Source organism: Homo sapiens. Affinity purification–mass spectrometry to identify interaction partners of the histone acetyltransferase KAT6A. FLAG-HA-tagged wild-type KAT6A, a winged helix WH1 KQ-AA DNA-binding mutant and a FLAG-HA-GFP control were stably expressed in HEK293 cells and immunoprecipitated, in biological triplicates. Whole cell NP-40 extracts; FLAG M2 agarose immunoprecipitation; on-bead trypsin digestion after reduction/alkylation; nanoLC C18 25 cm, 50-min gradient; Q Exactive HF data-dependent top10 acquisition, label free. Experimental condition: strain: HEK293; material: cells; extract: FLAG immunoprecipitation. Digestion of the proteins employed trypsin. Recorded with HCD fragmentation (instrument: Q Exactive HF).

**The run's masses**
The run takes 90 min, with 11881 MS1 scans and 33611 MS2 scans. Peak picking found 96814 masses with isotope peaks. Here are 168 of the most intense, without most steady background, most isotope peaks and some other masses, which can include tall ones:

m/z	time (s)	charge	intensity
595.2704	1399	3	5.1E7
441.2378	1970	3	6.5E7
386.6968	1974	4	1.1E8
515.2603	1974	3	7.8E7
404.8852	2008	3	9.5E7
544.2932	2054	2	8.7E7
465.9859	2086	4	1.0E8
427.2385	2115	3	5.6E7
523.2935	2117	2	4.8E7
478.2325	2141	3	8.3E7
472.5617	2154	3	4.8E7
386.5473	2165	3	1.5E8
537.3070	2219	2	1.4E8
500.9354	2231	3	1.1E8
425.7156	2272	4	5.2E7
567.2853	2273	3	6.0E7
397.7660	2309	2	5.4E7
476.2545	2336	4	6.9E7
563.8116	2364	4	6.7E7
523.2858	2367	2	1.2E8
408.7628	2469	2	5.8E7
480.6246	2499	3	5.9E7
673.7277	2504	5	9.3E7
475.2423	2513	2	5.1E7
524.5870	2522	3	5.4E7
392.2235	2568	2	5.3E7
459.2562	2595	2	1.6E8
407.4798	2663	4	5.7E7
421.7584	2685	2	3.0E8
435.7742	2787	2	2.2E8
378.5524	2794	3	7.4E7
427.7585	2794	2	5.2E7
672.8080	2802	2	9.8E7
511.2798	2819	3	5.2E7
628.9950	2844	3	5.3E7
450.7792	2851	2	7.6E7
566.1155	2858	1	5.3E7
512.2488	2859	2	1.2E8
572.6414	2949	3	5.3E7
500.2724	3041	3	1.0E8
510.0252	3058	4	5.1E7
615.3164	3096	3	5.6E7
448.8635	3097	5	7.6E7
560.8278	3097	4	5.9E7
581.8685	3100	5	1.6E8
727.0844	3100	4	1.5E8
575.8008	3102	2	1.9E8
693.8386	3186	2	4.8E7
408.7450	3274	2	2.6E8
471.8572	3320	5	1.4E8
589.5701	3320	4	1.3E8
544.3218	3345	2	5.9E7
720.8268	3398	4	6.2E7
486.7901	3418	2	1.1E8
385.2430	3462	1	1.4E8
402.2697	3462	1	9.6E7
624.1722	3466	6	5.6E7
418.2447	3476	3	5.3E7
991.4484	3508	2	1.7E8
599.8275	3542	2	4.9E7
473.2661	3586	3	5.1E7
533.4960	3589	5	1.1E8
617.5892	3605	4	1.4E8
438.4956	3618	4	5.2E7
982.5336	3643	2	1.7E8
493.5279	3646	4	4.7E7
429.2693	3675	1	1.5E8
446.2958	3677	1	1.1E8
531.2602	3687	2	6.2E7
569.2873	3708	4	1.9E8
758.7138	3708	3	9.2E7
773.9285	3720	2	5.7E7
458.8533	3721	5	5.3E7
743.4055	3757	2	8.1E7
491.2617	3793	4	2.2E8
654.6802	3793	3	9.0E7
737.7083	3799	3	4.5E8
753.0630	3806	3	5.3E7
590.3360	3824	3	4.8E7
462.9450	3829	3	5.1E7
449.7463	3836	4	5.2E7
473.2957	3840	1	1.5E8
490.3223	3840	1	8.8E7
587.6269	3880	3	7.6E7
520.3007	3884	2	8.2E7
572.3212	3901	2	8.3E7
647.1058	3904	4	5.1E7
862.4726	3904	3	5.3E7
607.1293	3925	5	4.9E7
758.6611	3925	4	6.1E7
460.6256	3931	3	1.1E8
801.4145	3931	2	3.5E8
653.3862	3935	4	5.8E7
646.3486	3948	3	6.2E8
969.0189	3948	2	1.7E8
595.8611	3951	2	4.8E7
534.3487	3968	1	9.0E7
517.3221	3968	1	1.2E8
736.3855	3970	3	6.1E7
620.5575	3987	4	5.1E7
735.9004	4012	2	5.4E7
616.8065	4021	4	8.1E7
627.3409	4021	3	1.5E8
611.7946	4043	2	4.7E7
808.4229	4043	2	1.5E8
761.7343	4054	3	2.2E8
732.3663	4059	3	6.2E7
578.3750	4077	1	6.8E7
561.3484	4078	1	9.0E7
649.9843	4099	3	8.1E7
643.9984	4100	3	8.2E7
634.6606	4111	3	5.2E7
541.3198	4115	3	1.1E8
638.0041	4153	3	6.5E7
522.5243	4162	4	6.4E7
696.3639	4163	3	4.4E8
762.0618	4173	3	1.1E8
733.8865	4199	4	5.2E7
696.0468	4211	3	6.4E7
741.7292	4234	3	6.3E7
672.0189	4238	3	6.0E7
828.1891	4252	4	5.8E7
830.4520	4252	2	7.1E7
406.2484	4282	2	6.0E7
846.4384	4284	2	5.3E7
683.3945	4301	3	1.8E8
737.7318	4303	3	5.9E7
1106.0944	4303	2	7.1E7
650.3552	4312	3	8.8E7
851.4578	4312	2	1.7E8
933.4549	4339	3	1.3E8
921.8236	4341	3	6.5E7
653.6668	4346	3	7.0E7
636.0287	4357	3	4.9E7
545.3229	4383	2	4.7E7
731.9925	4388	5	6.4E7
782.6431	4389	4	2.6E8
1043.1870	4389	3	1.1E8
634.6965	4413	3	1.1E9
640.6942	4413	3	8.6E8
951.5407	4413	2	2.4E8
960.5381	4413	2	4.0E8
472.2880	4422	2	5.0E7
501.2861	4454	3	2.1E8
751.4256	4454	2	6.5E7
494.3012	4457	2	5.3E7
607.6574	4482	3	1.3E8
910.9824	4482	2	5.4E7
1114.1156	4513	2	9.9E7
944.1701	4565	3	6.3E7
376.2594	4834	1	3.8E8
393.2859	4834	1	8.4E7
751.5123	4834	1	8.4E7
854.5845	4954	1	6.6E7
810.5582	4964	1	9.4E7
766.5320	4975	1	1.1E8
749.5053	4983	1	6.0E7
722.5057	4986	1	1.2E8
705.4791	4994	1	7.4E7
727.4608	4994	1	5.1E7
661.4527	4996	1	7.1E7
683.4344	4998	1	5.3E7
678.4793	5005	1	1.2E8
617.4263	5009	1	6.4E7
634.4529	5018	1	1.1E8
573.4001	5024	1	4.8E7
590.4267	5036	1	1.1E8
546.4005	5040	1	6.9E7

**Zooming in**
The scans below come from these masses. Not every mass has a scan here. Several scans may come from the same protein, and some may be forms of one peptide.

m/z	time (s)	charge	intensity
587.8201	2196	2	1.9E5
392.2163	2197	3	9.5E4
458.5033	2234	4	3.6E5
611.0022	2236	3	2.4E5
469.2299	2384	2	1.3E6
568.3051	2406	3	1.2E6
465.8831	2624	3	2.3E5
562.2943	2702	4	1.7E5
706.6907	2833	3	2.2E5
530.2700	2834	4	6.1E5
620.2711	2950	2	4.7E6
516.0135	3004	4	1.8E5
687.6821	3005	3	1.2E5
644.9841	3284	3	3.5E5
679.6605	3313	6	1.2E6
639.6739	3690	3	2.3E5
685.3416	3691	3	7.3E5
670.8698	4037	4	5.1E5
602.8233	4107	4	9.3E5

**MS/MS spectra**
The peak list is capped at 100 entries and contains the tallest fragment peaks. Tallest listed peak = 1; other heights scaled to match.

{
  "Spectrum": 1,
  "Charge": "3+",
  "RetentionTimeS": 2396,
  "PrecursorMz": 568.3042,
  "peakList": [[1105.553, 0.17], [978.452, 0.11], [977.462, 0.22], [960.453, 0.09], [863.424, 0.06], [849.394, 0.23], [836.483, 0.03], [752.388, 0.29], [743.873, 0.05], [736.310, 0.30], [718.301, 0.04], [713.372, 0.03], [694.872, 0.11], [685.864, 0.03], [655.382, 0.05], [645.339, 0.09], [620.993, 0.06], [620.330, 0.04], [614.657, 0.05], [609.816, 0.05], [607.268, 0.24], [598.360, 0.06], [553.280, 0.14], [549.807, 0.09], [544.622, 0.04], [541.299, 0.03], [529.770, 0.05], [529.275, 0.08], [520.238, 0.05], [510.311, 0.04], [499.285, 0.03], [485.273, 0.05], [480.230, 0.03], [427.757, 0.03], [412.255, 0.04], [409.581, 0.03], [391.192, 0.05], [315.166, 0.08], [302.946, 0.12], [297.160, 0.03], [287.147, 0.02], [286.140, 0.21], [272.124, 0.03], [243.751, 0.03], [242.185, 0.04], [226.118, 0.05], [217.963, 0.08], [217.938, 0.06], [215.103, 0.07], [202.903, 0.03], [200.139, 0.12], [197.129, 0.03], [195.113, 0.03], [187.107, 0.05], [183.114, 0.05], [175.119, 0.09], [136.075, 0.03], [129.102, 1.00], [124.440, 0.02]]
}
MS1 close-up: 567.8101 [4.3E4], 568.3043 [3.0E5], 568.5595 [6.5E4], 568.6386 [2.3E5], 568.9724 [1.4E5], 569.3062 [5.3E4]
Assignments: 175.119 y1 +R, 391.192 y3 +SE, 520.238 y4 +E, 607.268 y5 +S, 736.310 y6 +E, 849.394 y7 +I, 977.462 y8 +Q, 1105.553 y9 +K, 553.280 y9++, 609.816 y10++ +I, 645.339 y11++ +A, 694.872 y12++ +V, 752.388 y13++ +D, 544.622 y14+++ +K, 200.139 b2 +AK, 315.166 b3 +D, 485.273 b5 +VA, 598.360 b6 +I, 427.757 b8++ +KQ, 718.301 y6-H2O, 480.230 y8-H2O++, 685.864 y12-H2O++, 743.873 y13-NH3++, 183.114 b2-NH3, 297.160 b3-H2O, 187.107 DV-CO internal, 215.103 DV internal, 242.185 IK internal, 286.140 DVA internal, 499.285 KQIE internal
Peptide candidates:
1) AKDVAIKQIESESER (prob. 99%)

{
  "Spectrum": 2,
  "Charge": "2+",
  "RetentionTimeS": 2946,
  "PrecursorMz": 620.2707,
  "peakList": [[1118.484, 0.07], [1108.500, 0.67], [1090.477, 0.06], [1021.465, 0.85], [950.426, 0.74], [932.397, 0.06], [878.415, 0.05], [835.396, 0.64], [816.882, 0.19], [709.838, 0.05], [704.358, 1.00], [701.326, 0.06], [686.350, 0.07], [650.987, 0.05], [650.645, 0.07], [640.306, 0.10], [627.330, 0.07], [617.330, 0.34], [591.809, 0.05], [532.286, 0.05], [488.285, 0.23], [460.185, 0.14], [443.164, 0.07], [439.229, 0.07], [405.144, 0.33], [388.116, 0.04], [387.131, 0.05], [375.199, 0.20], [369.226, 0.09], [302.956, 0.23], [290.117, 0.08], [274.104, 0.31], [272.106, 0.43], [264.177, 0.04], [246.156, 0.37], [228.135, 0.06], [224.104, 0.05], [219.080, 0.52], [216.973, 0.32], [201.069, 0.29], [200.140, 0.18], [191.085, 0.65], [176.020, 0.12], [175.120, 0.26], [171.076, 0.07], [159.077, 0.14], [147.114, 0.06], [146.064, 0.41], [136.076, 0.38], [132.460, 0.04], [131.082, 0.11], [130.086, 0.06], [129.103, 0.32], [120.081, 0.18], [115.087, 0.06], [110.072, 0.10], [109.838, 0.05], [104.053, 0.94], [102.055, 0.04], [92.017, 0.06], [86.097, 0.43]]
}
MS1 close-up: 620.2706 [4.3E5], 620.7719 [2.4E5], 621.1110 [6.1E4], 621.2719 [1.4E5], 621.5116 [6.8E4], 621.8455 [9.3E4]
Assignments: 175.120 y1 +R, 246.156 y2 +A, 375.199 y3 +E, 488.285 y4 +I, 617.330 y5 +E, 704.358 y6 +S, 835.396 y7 +M, 950.426 y8 +D, 1021.465 y9 +A, 1108.500 y10 +S, 219.080 b2 +MS, 290.117 b3 +A, 405.144 b4 +D, 686.350 y6-H2O, 1090.477 y10-H2O, 201.069 b2-H2O, 272.106 b3-H2O, 387.131 b4-H2O, 191.085 a2, 131.082 SA-CO internal, 159.077 SA internal, 274.104 SAD internal, 86.097 imm L/I, 102.055 imm E, 104.053 imm M
Peptide candidates:
1) MSADMSEIEAR (prob. 99%)

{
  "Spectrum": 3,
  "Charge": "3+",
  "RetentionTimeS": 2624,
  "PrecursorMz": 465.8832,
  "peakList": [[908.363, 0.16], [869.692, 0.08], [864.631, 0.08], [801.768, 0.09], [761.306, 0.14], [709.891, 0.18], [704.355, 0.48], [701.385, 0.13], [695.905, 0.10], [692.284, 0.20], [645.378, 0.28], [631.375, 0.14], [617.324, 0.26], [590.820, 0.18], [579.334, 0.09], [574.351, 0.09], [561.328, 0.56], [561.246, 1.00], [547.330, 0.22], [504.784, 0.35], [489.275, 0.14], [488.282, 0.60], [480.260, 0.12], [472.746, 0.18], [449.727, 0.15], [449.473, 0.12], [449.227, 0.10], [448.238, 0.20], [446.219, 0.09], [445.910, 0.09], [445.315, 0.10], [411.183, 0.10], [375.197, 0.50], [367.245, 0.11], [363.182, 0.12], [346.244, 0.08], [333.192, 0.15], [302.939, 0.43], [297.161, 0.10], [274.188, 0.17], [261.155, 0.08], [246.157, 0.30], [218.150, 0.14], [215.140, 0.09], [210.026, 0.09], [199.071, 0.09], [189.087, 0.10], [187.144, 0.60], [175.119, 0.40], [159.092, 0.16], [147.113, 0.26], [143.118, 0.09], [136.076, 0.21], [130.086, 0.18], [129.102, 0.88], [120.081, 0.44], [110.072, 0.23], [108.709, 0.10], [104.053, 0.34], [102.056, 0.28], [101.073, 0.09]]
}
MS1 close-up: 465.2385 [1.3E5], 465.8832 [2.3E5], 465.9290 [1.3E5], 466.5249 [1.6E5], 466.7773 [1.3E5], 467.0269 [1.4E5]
Against scan 2, the neutral mass is about 156.10 Da heavier. Shared peaks include scan 2's y1, y2, y3, y4, y5 and y6. Moved by the same mass: that scan's b3 to 446.219 (b4 here), b4 to 561.246 (b5 here).
Assignments: 175.119 y1 +R, 246.157 y2 +A, 375.197 y3 +E, 488.282 y4 +I, 617.324 y5 +E, 704.355 y6 +S, 446.219 b4, 561.246 b5 +D, 692.284 b6 +M, 908.363 b8 +SE, 761.306 b7-H2O, 102.056 imm E, 104.053 imm M
Peptide candidates:
1) RMSADMSEIEAR (prob. 99%)

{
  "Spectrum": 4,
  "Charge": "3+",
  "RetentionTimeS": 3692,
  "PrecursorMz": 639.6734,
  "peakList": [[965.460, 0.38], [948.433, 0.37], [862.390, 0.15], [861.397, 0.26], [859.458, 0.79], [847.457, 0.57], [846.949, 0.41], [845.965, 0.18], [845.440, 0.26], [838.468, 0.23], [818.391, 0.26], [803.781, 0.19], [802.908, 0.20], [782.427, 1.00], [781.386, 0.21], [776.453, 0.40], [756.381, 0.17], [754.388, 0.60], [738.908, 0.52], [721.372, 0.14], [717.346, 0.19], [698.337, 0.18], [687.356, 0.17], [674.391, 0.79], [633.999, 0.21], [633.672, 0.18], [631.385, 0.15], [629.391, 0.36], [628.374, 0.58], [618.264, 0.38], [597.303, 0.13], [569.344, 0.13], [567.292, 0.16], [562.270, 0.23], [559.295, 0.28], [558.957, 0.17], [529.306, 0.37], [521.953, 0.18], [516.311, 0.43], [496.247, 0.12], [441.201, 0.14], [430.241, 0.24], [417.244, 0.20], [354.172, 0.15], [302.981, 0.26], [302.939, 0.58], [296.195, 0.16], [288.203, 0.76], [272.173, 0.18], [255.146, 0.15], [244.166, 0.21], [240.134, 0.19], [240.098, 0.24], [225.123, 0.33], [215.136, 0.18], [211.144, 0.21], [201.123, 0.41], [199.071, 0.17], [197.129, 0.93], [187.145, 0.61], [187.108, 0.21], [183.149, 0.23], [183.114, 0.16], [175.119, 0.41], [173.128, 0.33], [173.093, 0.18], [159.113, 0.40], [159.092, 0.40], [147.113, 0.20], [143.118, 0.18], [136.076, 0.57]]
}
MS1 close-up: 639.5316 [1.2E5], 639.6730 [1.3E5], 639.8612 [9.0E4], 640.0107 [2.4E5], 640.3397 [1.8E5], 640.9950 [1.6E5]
Assignments: 175.119 y1 +R, 288.203 y2 +L, 417.244 y3 +E, 516.311 y4 +V, 629.391 y5 +I, 674.391 y11++, 738.908 y12++ +E, 782.427 y13++ +S, 521.953 y13+++, 846.949 y14++ +E, 225.123 b2 +(-17.03)-QI, 441.201 b4 +ES, 562.270 b10-H2O++, 197.129 a2, 633.672 p-H2O+++, 633.999 p-NH3+++, 847.457 y14++ isotope
Peptide candidates:
1) (-17.03)-QIESESERKAFIVELR (prob. 99%)

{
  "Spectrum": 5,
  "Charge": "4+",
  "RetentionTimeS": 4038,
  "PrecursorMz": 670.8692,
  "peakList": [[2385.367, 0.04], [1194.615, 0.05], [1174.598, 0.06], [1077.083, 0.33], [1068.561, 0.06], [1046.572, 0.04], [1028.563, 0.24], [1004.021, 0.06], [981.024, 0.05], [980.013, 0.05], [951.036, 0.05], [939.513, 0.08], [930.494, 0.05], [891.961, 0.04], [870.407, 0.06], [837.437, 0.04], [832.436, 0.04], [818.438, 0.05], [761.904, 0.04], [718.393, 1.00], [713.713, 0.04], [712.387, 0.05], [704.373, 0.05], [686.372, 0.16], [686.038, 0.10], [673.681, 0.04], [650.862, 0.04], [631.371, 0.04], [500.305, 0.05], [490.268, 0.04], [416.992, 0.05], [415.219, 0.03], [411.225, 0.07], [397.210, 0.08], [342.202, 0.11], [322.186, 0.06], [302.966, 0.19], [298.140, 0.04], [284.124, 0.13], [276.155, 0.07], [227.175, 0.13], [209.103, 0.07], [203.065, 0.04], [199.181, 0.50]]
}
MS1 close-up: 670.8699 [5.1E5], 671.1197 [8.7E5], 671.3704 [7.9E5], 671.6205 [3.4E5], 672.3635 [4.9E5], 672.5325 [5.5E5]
Assignments: 276.155 y2 +EK, 631.371 y5 +LIE, 1046.572 y9, 837.437 y14++, 1028.563 y18++, 686.038 y18+++, 1077.083 y19++ +P, 718.393 y19+++, 227.175 b2 +LL, 342.202 b3 +D, 1068.561 y19-NH3++, 411.225 b4-H2O, 199.181 a2, 203.065 DS internal, 415.219 LDSV internal, 686.372 y18+++ isotope
Peptide candidates:
1) LLDSVPPTAISHFKQSAEKLIEEK (prob. 90%)

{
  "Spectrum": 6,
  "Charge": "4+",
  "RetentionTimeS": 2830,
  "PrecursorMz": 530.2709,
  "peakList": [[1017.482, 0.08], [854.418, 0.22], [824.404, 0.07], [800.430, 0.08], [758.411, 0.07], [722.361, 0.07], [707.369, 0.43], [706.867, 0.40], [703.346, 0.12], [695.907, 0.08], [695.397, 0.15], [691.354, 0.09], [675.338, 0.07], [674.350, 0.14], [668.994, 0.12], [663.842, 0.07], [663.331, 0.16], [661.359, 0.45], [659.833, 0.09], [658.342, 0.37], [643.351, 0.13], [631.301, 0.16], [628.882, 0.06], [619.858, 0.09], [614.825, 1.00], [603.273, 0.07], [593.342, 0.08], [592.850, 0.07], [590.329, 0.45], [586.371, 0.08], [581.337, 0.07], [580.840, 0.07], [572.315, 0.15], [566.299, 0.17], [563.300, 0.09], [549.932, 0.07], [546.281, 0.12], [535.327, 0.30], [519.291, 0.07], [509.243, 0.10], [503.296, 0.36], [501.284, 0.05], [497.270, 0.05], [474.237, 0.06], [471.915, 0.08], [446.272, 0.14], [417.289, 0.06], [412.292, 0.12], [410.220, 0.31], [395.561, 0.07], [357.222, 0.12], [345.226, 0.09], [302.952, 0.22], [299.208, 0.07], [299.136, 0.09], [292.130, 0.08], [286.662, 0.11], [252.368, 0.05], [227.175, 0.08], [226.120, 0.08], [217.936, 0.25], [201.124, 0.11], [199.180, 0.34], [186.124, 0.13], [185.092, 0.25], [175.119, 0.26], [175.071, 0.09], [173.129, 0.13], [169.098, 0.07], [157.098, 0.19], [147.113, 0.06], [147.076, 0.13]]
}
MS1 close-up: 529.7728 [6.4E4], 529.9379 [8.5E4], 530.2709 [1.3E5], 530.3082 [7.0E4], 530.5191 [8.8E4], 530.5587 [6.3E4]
Assignments: 147.113 y1 +K, 563.300 y4 +QC(+57.02)K, 691.354 y5 +Q, 854.418 y6 +Y, 1017.482 y7 +Y, 509.243 y7++, 603.273 y9++ +ST, 659.833 y10++ +L, 703.346 y11++ +S, 824.404 y13++ +NK, 631.301 y15+++ +DE, 668.994 y16+++ +L, 227.175 b2 +LL, 800.430 b7, 546.281 y4-NH3, 199.180 a2
Peptide candidates:
1) LLDENKSLSTYYQQC(+57.02)KK (prob. 99%)
Probably co-isolated: GKIIKPLQYQSTVASGTVAR, 4+, precursor 530.06. Ions: 175.119 y1, 186.124 b2, 299.208 b3, 345.226 y3, 412.292 b4, 446.272 y4, 503.296 y5, 590.329 y6, 661.359 y7

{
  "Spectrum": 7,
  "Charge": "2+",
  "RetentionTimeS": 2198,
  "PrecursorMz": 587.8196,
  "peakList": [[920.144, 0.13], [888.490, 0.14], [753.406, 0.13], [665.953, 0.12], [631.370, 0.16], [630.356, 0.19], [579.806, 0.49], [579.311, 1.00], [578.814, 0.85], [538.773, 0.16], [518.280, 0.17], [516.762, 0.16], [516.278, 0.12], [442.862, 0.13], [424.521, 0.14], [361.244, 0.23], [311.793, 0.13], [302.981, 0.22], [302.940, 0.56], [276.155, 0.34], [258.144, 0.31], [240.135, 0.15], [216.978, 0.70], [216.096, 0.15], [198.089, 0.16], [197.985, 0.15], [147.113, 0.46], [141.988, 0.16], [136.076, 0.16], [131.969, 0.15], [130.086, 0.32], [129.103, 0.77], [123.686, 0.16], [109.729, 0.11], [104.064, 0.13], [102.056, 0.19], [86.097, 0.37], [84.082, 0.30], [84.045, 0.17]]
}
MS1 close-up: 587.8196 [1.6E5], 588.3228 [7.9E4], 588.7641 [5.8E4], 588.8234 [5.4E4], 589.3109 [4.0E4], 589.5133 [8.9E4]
Assignments: 147.113 y1 +K, 276.155 y2 +E, 518.280 y4 +IE, 631.370 y5 +L, 888.490 y7 +EK, 216.096 b2 +QS, 129.103 y1-H2O, 130.086 y1-NH3, 258.144 y2-H2O, 198.089 b2-H2O, 753.406 b7-NH3, 578.814 p-H2O++, 579.311 p-NH3++, 84.045 imm E-H2O, 84.082 imm K-NH3, 86.097 imm L/I, 102.056 imm E
Peptide candidates:
1) QSAEKLIEEK (prob. 99%)

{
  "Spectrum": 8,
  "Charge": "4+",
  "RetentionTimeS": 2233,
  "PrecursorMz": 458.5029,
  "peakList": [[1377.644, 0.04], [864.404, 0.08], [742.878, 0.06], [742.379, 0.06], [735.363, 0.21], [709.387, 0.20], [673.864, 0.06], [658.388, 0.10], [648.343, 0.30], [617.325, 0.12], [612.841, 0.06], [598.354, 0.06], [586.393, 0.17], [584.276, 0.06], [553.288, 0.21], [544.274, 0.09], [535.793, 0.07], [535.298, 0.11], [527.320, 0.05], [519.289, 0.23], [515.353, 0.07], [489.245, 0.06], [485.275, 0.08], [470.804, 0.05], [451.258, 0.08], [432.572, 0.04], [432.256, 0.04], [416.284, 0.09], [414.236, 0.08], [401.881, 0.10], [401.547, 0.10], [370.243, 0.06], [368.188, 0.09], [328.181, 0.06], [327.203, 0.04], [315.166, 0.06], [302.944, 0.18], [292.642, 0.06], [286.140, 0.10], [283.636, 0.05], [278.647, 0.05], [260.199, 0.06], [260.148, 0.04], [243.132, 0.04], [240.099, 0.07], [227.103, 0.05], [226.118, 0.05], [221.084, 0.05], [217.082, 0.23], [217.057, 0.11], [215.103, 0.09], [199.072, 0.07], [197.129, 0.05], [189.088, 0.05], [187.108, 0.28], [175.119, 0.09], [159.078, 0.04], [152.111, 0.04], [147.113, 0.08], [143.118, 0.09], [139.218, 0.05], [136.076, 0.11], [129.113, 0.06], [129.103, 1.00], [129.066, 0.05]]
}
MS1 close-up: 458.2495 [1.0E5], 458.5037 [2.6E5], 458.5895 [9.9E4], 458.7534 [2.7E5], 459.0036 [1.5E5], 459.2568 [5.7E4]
Relative to scan 1, this peptide measures about 128.09 Da heavier. The peaks in common include scan 1's b3, b5 and b6. Moved by the same mass, divided by the ion's charge: scan 1's y3 to 519.289 (y4 here), y4 to 648.343 (y5 here), y5 to 735.363 (y6 here), y6 to 864.404 (y7 here), y9++ to 617.325 (y10++ here).
Assignments: 147.113 y1 +K, 152.111 y2++ +R, 432.256 y3 +E, 519.289 y4 +S, 260.148 y4++, 648.343 y5 +E, 735.363 y6 +S, 368.188 y6++, 864.404 y7 +E, 489.245 y8++ +I, 553.288 y9++ +Q, 617.325 y10++ +K, 673.864 y11++ +I, 709.387 y12++ +A, 315.166 b3 +AKD, 414.236 b4 +V, 485.275 b5 +A, 598.354 b6 +I, 129.103 y1-H2O, 544.274 y9-H2O++, 286.140 DVA internal, 370.243 IKQ internal, 129.113 imm R
Peptide candidates:
1) AKDVAIKQIESESERK (prob. 99%)

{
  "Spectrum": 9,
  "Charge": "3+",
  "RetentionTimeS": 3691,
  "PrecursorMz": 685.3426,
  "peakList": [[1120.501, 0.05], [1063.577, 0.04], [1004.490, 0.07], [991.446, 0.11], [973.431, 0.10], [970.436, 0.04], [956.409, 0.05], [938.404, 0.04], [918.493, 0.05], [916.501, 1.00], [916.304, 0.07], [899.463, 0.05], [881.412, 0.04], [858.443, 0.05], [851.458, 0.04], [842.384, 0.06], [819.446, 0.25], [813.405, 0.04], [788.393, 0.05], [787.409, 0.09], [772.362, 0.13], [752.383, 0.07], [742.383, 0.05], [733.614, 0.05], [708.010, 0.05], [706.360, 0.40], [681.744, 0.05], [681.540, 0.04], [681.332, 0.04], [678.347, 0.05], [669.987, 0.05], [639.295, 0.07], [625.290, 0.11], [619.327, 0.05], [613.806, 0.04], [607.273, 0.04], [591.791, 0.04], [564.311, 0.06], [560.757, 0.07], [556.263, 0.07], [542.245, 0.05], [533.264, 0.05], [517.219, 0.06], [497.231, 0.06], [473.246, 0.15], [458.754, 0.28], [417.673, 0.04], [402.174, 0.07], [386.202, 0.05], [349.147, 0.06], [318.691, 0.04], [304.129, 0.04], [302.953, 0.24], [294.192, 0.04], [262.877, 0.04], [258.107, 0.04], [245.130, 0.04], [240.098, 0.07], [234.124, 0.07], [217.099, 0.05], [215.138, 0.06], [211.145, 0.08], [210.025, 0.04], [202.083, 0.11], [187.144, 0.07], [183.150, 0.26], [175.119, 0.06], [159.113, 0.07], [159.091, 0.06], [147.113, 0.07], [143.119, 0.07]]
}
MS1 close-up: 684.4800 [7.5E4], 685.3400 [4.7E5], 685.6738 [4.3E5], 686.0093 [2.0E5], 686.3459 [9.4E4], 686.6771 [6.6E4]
Assignments: 147.113 y1 +K, 619.327 y5, 706.360 y6 +S, 819.446 y7 +I, 916.501 y8 +P, 458.754 y8++, 1063.577 y9 +F, 258.107 b2 +EQ, 386.202 b3 +K, 991.446 b9, 899.463 y8-NH3, 240.098 b2-H2O, 497.231 b4-H2O, 625.290 b6-H2O, 772.362 b7-H2O, 973.431 b9-H2O, 1120.501 b10-H2O, 560.757 b10-H2O++, 183.150 PI-CO internal, 187.144 TI-CO internal, 202.083 SN internal, 211.145 PI internal, 215.138 TI internal, 245.130 FP internal, 556.263 PISEE internal
Peptide candidates:
1) EQKEGAFSNFPISEETIK (prob. 90%)

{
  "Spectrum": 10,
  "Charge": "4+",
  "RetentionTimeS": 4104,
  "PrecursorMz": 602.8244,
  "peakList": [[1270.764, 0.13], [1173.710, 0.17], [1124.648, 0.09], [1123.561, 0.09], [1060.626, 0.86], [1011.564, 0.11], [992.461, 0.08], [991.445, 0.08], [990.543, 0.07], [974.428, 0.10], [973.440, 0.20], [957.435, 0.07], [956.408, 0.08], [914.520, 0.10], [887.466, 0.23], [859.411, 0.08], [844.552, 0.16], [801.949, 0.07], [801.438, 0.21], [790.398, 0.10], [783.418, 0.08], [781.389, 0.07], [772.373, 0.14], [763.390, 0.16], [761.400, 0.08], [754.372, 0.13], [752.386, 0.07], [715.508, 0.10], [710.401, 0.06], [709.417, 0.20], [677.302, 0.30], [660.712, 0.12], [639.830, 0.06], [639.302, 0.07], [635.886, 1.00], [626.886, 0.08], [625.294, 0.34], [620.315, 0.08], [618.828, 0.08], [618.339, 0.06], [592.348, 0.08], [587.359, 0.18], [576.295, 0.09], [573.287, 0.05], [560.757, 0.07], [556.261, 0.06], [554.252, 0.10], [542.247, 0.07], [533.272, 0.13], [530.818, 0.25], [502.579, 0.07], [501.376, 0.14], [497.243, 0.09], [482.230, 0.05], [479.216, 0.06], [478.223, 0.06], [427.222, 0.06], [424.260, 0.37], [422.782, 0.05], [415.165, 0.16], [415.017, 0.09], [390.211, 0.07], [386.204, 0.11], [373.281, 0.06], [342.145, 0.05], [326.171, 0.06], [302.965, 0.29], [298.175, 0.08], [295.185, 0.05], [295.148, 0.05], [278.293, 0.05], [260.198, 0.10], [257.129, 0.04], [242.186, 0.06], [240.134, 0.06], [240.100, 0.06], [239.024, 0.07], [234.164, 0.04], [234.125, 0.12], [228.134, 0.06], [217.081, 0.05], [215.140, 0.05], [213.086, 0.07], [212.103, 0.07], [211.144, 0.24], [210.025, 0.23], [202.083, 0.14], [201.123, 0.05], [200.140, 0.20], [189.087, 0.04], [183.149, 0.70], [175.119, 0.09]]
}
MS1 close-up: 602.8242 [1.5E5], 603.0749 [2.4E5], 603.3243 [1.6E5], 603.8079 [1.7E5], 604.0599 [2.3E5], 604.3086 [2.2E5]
Compared with scan 9, the neutral mass is about 354.26 Da heavier. Recurring here: scan 9's b3 and b9. Moved by the same mass, divided by the ion's charge: scan 9's y1 to 501.376 (y4 here), y6 to 1060.626 (y9 here), y7 to 1173.710 (y10 here), y8 to 1270.764 (y11 here), y8++ to 635.886 (y11++ here).
Assignments: 260.198 y2 +LK, 373.281 y3 +L, 501.376 y4 +K, 715.508 y6 +TI, 844.552 y7 +E, 422.782 y7++, 1060.626 y9 +SE, 530.818 y9++, 1173.710 y10 +I, 587.359 y10++, 1270.764 y11 +P, 635.886 y11++, 424.260 y11+++, 709.417 y12++ +F, 386.204 b3 +EQK, 991.445 b9, 242.186 y2-H2O, 626.886 y11-H2O++, 801.438 y14-NH3++, 240.100 b2-H2O, 554.252 b5-H2O, 625.294 b6-H2O, 973.440 b9-H2O, 974.428 b9-NH3, 560.757 b10-H2O++, 183.149 PI-CO internal, 189.087 SE-CO internal, 201.123 IS internal, 202.083 SN internal, 211.144 PI internal, 215.140 TI internal, 217.081 SE internal, 298.175 PIS internal, 427.222 PISE internal, 556.261 PISEE internal
Peptide candidates:
1) EQKEGAFSNFPISEETIKLLK (prob. 99%)

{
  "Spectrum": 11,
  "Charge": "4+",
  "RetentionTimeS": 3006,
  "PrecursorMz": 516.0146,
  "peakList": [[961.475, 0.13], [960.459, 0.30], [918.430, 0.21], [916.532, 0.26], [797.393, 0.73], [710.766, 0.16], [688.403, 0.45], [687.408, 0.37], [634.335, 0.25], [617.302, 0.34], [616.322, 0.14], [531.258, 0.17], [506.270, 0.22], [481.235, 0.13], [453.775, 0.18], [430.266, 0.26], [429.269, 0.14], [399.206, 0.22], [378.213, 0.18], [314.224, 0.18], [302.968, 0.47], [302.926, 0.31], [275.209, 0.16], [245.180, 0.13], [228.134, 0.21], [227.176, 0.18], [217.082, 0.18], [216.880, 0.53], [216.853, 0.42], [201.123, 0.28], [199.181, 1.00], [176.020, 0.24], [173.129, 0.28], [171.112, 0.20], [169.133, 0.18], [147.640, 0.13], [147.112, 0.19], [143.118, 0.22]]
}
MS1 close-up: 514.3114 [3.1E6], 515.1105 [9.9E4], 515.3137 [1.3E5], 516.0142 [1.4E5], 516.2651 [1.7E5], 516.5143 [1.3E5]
Relative to scan 6, the neutral mass is about 57.03 Da lighter. Recurring here: that scan's b2 and y1. Moved by the same mass: that scan's y4 to 506.270, y5 to 634.335, y6 to 797.393, y7 to 960.459.
Assignments: 147.112 y1 +K, 275.209 y2 +K, 378.213 y3 +C, 506.270 y4 +Q, 634.335 y5 +Q, 797.393 y6 +Y, 399.206 y6++, 960.459 y7 +Y, 531.258 y8++ +T, 227.176 b2 +LL, 617.302 y5-NH3, 199.181 a2
Peptide candidates:
1) LLDENKSLSTYYQQCKK (prob. 99%)

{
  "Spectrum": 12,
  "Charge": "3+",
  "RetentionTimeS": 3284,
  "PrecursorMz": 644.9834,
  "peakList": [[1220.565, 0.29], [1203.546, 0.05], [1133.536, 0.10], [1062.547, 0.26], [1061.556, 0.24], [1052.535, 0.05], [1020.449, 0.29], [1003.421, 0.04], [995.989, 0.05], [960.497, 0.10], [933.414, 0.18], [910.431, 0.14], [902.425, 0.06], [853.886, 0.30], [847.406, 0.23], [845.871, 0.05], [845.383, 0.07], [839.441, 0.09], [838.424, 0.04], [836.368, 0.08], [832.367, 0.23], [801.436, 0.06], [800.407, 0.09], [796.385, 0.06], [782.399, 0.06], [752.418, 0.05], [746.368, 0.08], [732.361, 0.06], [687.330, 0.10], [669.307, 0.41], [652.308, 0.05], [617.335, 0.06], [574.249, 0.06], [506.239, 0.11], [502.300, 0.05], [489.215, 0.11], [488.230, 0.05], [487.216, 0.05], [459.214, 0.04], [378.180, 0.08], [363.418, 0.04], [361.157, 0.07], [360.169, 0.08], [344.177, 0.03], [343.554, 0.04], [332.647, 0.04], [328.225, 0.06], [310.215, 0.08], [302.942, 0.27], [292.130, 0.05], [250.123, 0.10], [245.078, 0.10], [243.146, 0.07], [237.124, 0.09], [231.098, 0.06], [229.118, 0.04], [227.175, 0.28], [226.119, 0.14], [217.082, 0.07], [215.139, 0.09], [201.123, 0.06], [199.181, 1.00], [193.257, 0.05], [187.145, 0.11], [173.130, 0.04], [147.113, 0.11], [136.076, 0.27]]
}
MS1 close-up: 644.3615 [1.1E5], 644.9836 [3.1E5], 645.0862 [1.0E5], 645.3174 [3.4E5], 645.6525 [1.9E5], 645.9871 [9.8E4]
Relative to scan 11, this peptide measures about 128.10 Da lighter. The peaks in common include that scan's b2 and y1. Shifted by that mass: that scan's y5 to 506.239 (y4 here), y6 to 669.307 (y5 here), y7 to 832.367 (y6 here).
Assignments: 147.113 y1 +K, 250.123 y2 +C, 378.180 y3 +Q, 506.239 y4 +Q, 669.307 y5 +Y, 832.367 y6 +Y, 933.414 y7 +T, 1020.449 y8 +S, 1133.536 y9 +L, 1220.565 y10 +S, 853.886 y14++, 910.431 y15++ +L, 227.175 b2 +LL, 800.407 b7, 360.169 y3-H2O, 361.157 y3-NH3, 488.230 y4-H2O, 489.215 y4-NH3, 1003.421 y8-NH3, 1203.546 y10-NH3, 845.383 y14-NH3++, 782.399 b7-H2O, 199.181 a2, 173.130 SL-CO internal, 201.123 SL internal, 217.082 DE-CO internal, 229.118 LD internal, 243.146 NK internal, 245.078 DE internal, 292.130 YQ internal, 487.216 DENK internal, 136.076 imm Y
Peptide candidates:
1) LLDENKSLSTYYQQCK (prob. 99%)

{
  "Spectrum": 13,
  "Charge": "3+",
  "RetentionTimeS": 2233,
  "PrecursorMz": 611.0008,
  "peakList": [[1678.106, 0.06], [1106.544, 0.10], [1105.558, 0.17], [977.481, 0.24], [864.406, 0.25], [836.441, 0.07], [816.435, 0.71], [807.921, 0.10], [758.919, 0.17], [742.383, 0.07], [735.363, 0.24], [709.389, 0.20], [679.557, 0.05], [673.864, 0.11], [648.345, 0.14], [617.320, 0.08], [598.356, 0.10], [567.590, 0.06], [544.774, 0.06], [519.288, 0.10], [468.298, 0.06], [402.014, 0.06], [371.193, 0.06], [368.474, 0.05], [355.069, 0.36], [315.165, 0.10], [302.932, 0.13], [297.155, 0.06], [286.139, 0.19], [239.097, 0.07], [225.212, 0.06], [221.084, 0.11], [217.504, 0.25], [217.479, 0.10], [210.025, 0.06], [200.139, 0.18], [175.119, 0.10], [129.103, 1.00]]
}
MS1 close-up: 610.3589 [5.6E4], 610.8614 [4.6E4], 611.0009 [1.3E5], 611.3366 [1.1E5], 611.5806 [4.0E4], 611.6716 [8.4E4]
The same neutral mass as scan 8, at another charge and at about the same time. The peaks in common include scan 8's b3, b6, y4, y6, y7, y10++, y11++ and y12++.
Assignments: 519.288 y4, 735.363 y6 +SE, 864.406 y7 +E, 977.481 y8 +I, 1105.558 y9 +Q, 617.320 y10++ +K, 673.864 y11++ +I, 709.389 y12++ +A, 758.919 y13++ +V, 816.435 y14++ +D, 200.139 b2 +AK, 315.165 b3 +D, 598.356 b6 +VAI, 129.103 y1-H2O, 807.921 y14-NH3++, 297.155 b3-H2O, 648.345 b12-NH3++, 286.139 DVA internal, 371.193 QIE internal
Peptide candidates:
1) AKDVAIKQIESESERK (prob. 99%)

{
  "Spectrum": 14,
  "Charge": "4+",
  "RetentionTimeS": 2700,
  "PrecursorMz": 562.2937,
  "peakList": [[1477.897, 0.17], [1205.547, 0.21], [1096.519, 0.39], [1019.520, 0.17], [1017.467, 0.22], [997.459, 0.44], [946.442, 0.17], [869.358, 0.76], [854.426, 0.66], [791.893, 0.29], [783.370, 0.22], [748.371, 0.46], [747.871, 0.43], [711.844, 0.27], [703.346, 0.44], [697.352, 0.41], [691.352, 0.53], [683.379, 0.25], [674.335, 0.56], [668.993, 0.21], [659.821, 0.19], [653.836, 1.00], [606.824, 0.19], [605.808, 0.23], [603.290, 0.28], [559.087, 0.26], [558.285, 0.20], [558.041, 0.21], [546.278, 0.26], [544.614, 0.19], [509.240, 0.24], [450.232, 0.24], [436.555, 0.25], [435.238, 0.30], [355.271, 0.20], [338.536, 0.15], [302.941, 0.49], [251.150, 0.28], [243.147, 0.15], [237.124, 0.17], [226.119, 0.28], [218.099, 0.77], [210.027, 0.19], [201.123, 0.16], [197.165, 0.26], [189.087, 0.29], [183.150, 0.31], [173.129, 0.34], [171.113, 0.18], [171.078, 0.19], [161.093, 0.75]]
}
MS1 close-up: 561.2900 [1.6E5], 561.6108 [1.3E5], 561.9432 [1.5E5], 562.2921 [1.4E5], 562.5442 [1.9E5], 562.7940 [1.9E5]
Relative to scan 6, this peptide measures about 128.09 Da heavier. Shared peaks include scan 6's y5, y6, y7, y7++, y10++, y11++ and y16+++. Moved by the same mass: scan 6's b2 to 355.271 (b3 here).
Assignments: 435.238 y3 +C(+57.02)KK, 691.352 y5 +QQ, 854.426 y6 +Y, 1017.467 y7 +Y, 509.240 y7++, 1205.547 y9 +ST, 603.290 y9++, 659.821 y10++ +L, 703.346 y11++ +S, 946.442 y15++, 668.993 y16+++ +L, 355.271 b3 +KLL, 546.278 y4-NH3, 674.335 y5-NH3, 606.824 b11-NH3++, 558.041 p-NH3++++
Peptide candidates:
1) KLLDENKSLSTYYQQC(+57.02)KK (prob. 99%)

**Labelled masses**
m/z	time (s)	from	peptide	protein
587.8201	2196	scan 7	QSAEKLIEEK	DDX21
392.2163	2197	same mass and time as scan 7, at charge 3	QSAEKLIEEK	DDX21
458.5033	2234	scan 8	AKDVAIKQIESESERK	MAP3K7
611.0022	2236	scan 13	AKDVAIKQIESESERK	MAP3K7
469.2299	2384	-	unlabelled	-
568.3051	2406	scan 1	AKDVAIKQIESESER	MAP3K7
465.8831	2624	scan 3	RMSADMSEIEAR	MAP3K7
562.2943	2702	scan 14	KLLDENKSLSTYYQQC(+57.02)KK	MAP3K7
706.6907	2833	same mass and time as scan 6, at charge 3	LLDENKSLSTYYQQC(+57.02)KK	MAP3K7
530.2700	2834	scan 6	LLDENKSLSTYYQQC(+57.02)KK	MAP3K7
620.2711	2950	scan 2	MSADMSEIEAR	MAP3K7
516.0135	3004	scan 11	LLDENKSLSTYYQQCKK	MAP3K7
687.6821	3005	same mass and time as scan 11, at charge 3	LLDENKSLSTYYQQCKK	MAP3K7
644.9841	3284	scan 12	LLDENKSLSTYYQQCK	MAP3K7
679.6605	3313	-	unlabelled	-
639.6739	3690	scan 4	(-17.03)-QIESESERKAFIVELR	MAP3K7
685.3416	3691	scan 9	EQKEGAFSNFPISEETIK	DDX21 (or a close relative)
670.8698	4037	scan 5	LLDSVPPTAISHFKQSAEKLIEEK	DDX21
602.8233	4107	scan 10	EQKEGAFSNFPISEETIKLLK	DDX21 (or a close relative)

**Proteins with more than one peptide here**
- Scans 1, 2, 3, 4, 6, 8, 11, 12, 13 and 14: 8 peptides of Mitogen-activated protein kinase kinase kinase 7 (MAP3K7, O43318). These scans cover residues 57-79, 387-398 and 573-590 of its 606 residues.
- Scans 5, 7, 9 and 10: 4 peptides of Nucleolar RNA helicase 2 (DDX21, Q9NR30). These scans cover residues 182-202 and 582-605 of its 783 residues. 2 of the peptides could also come from a close relative.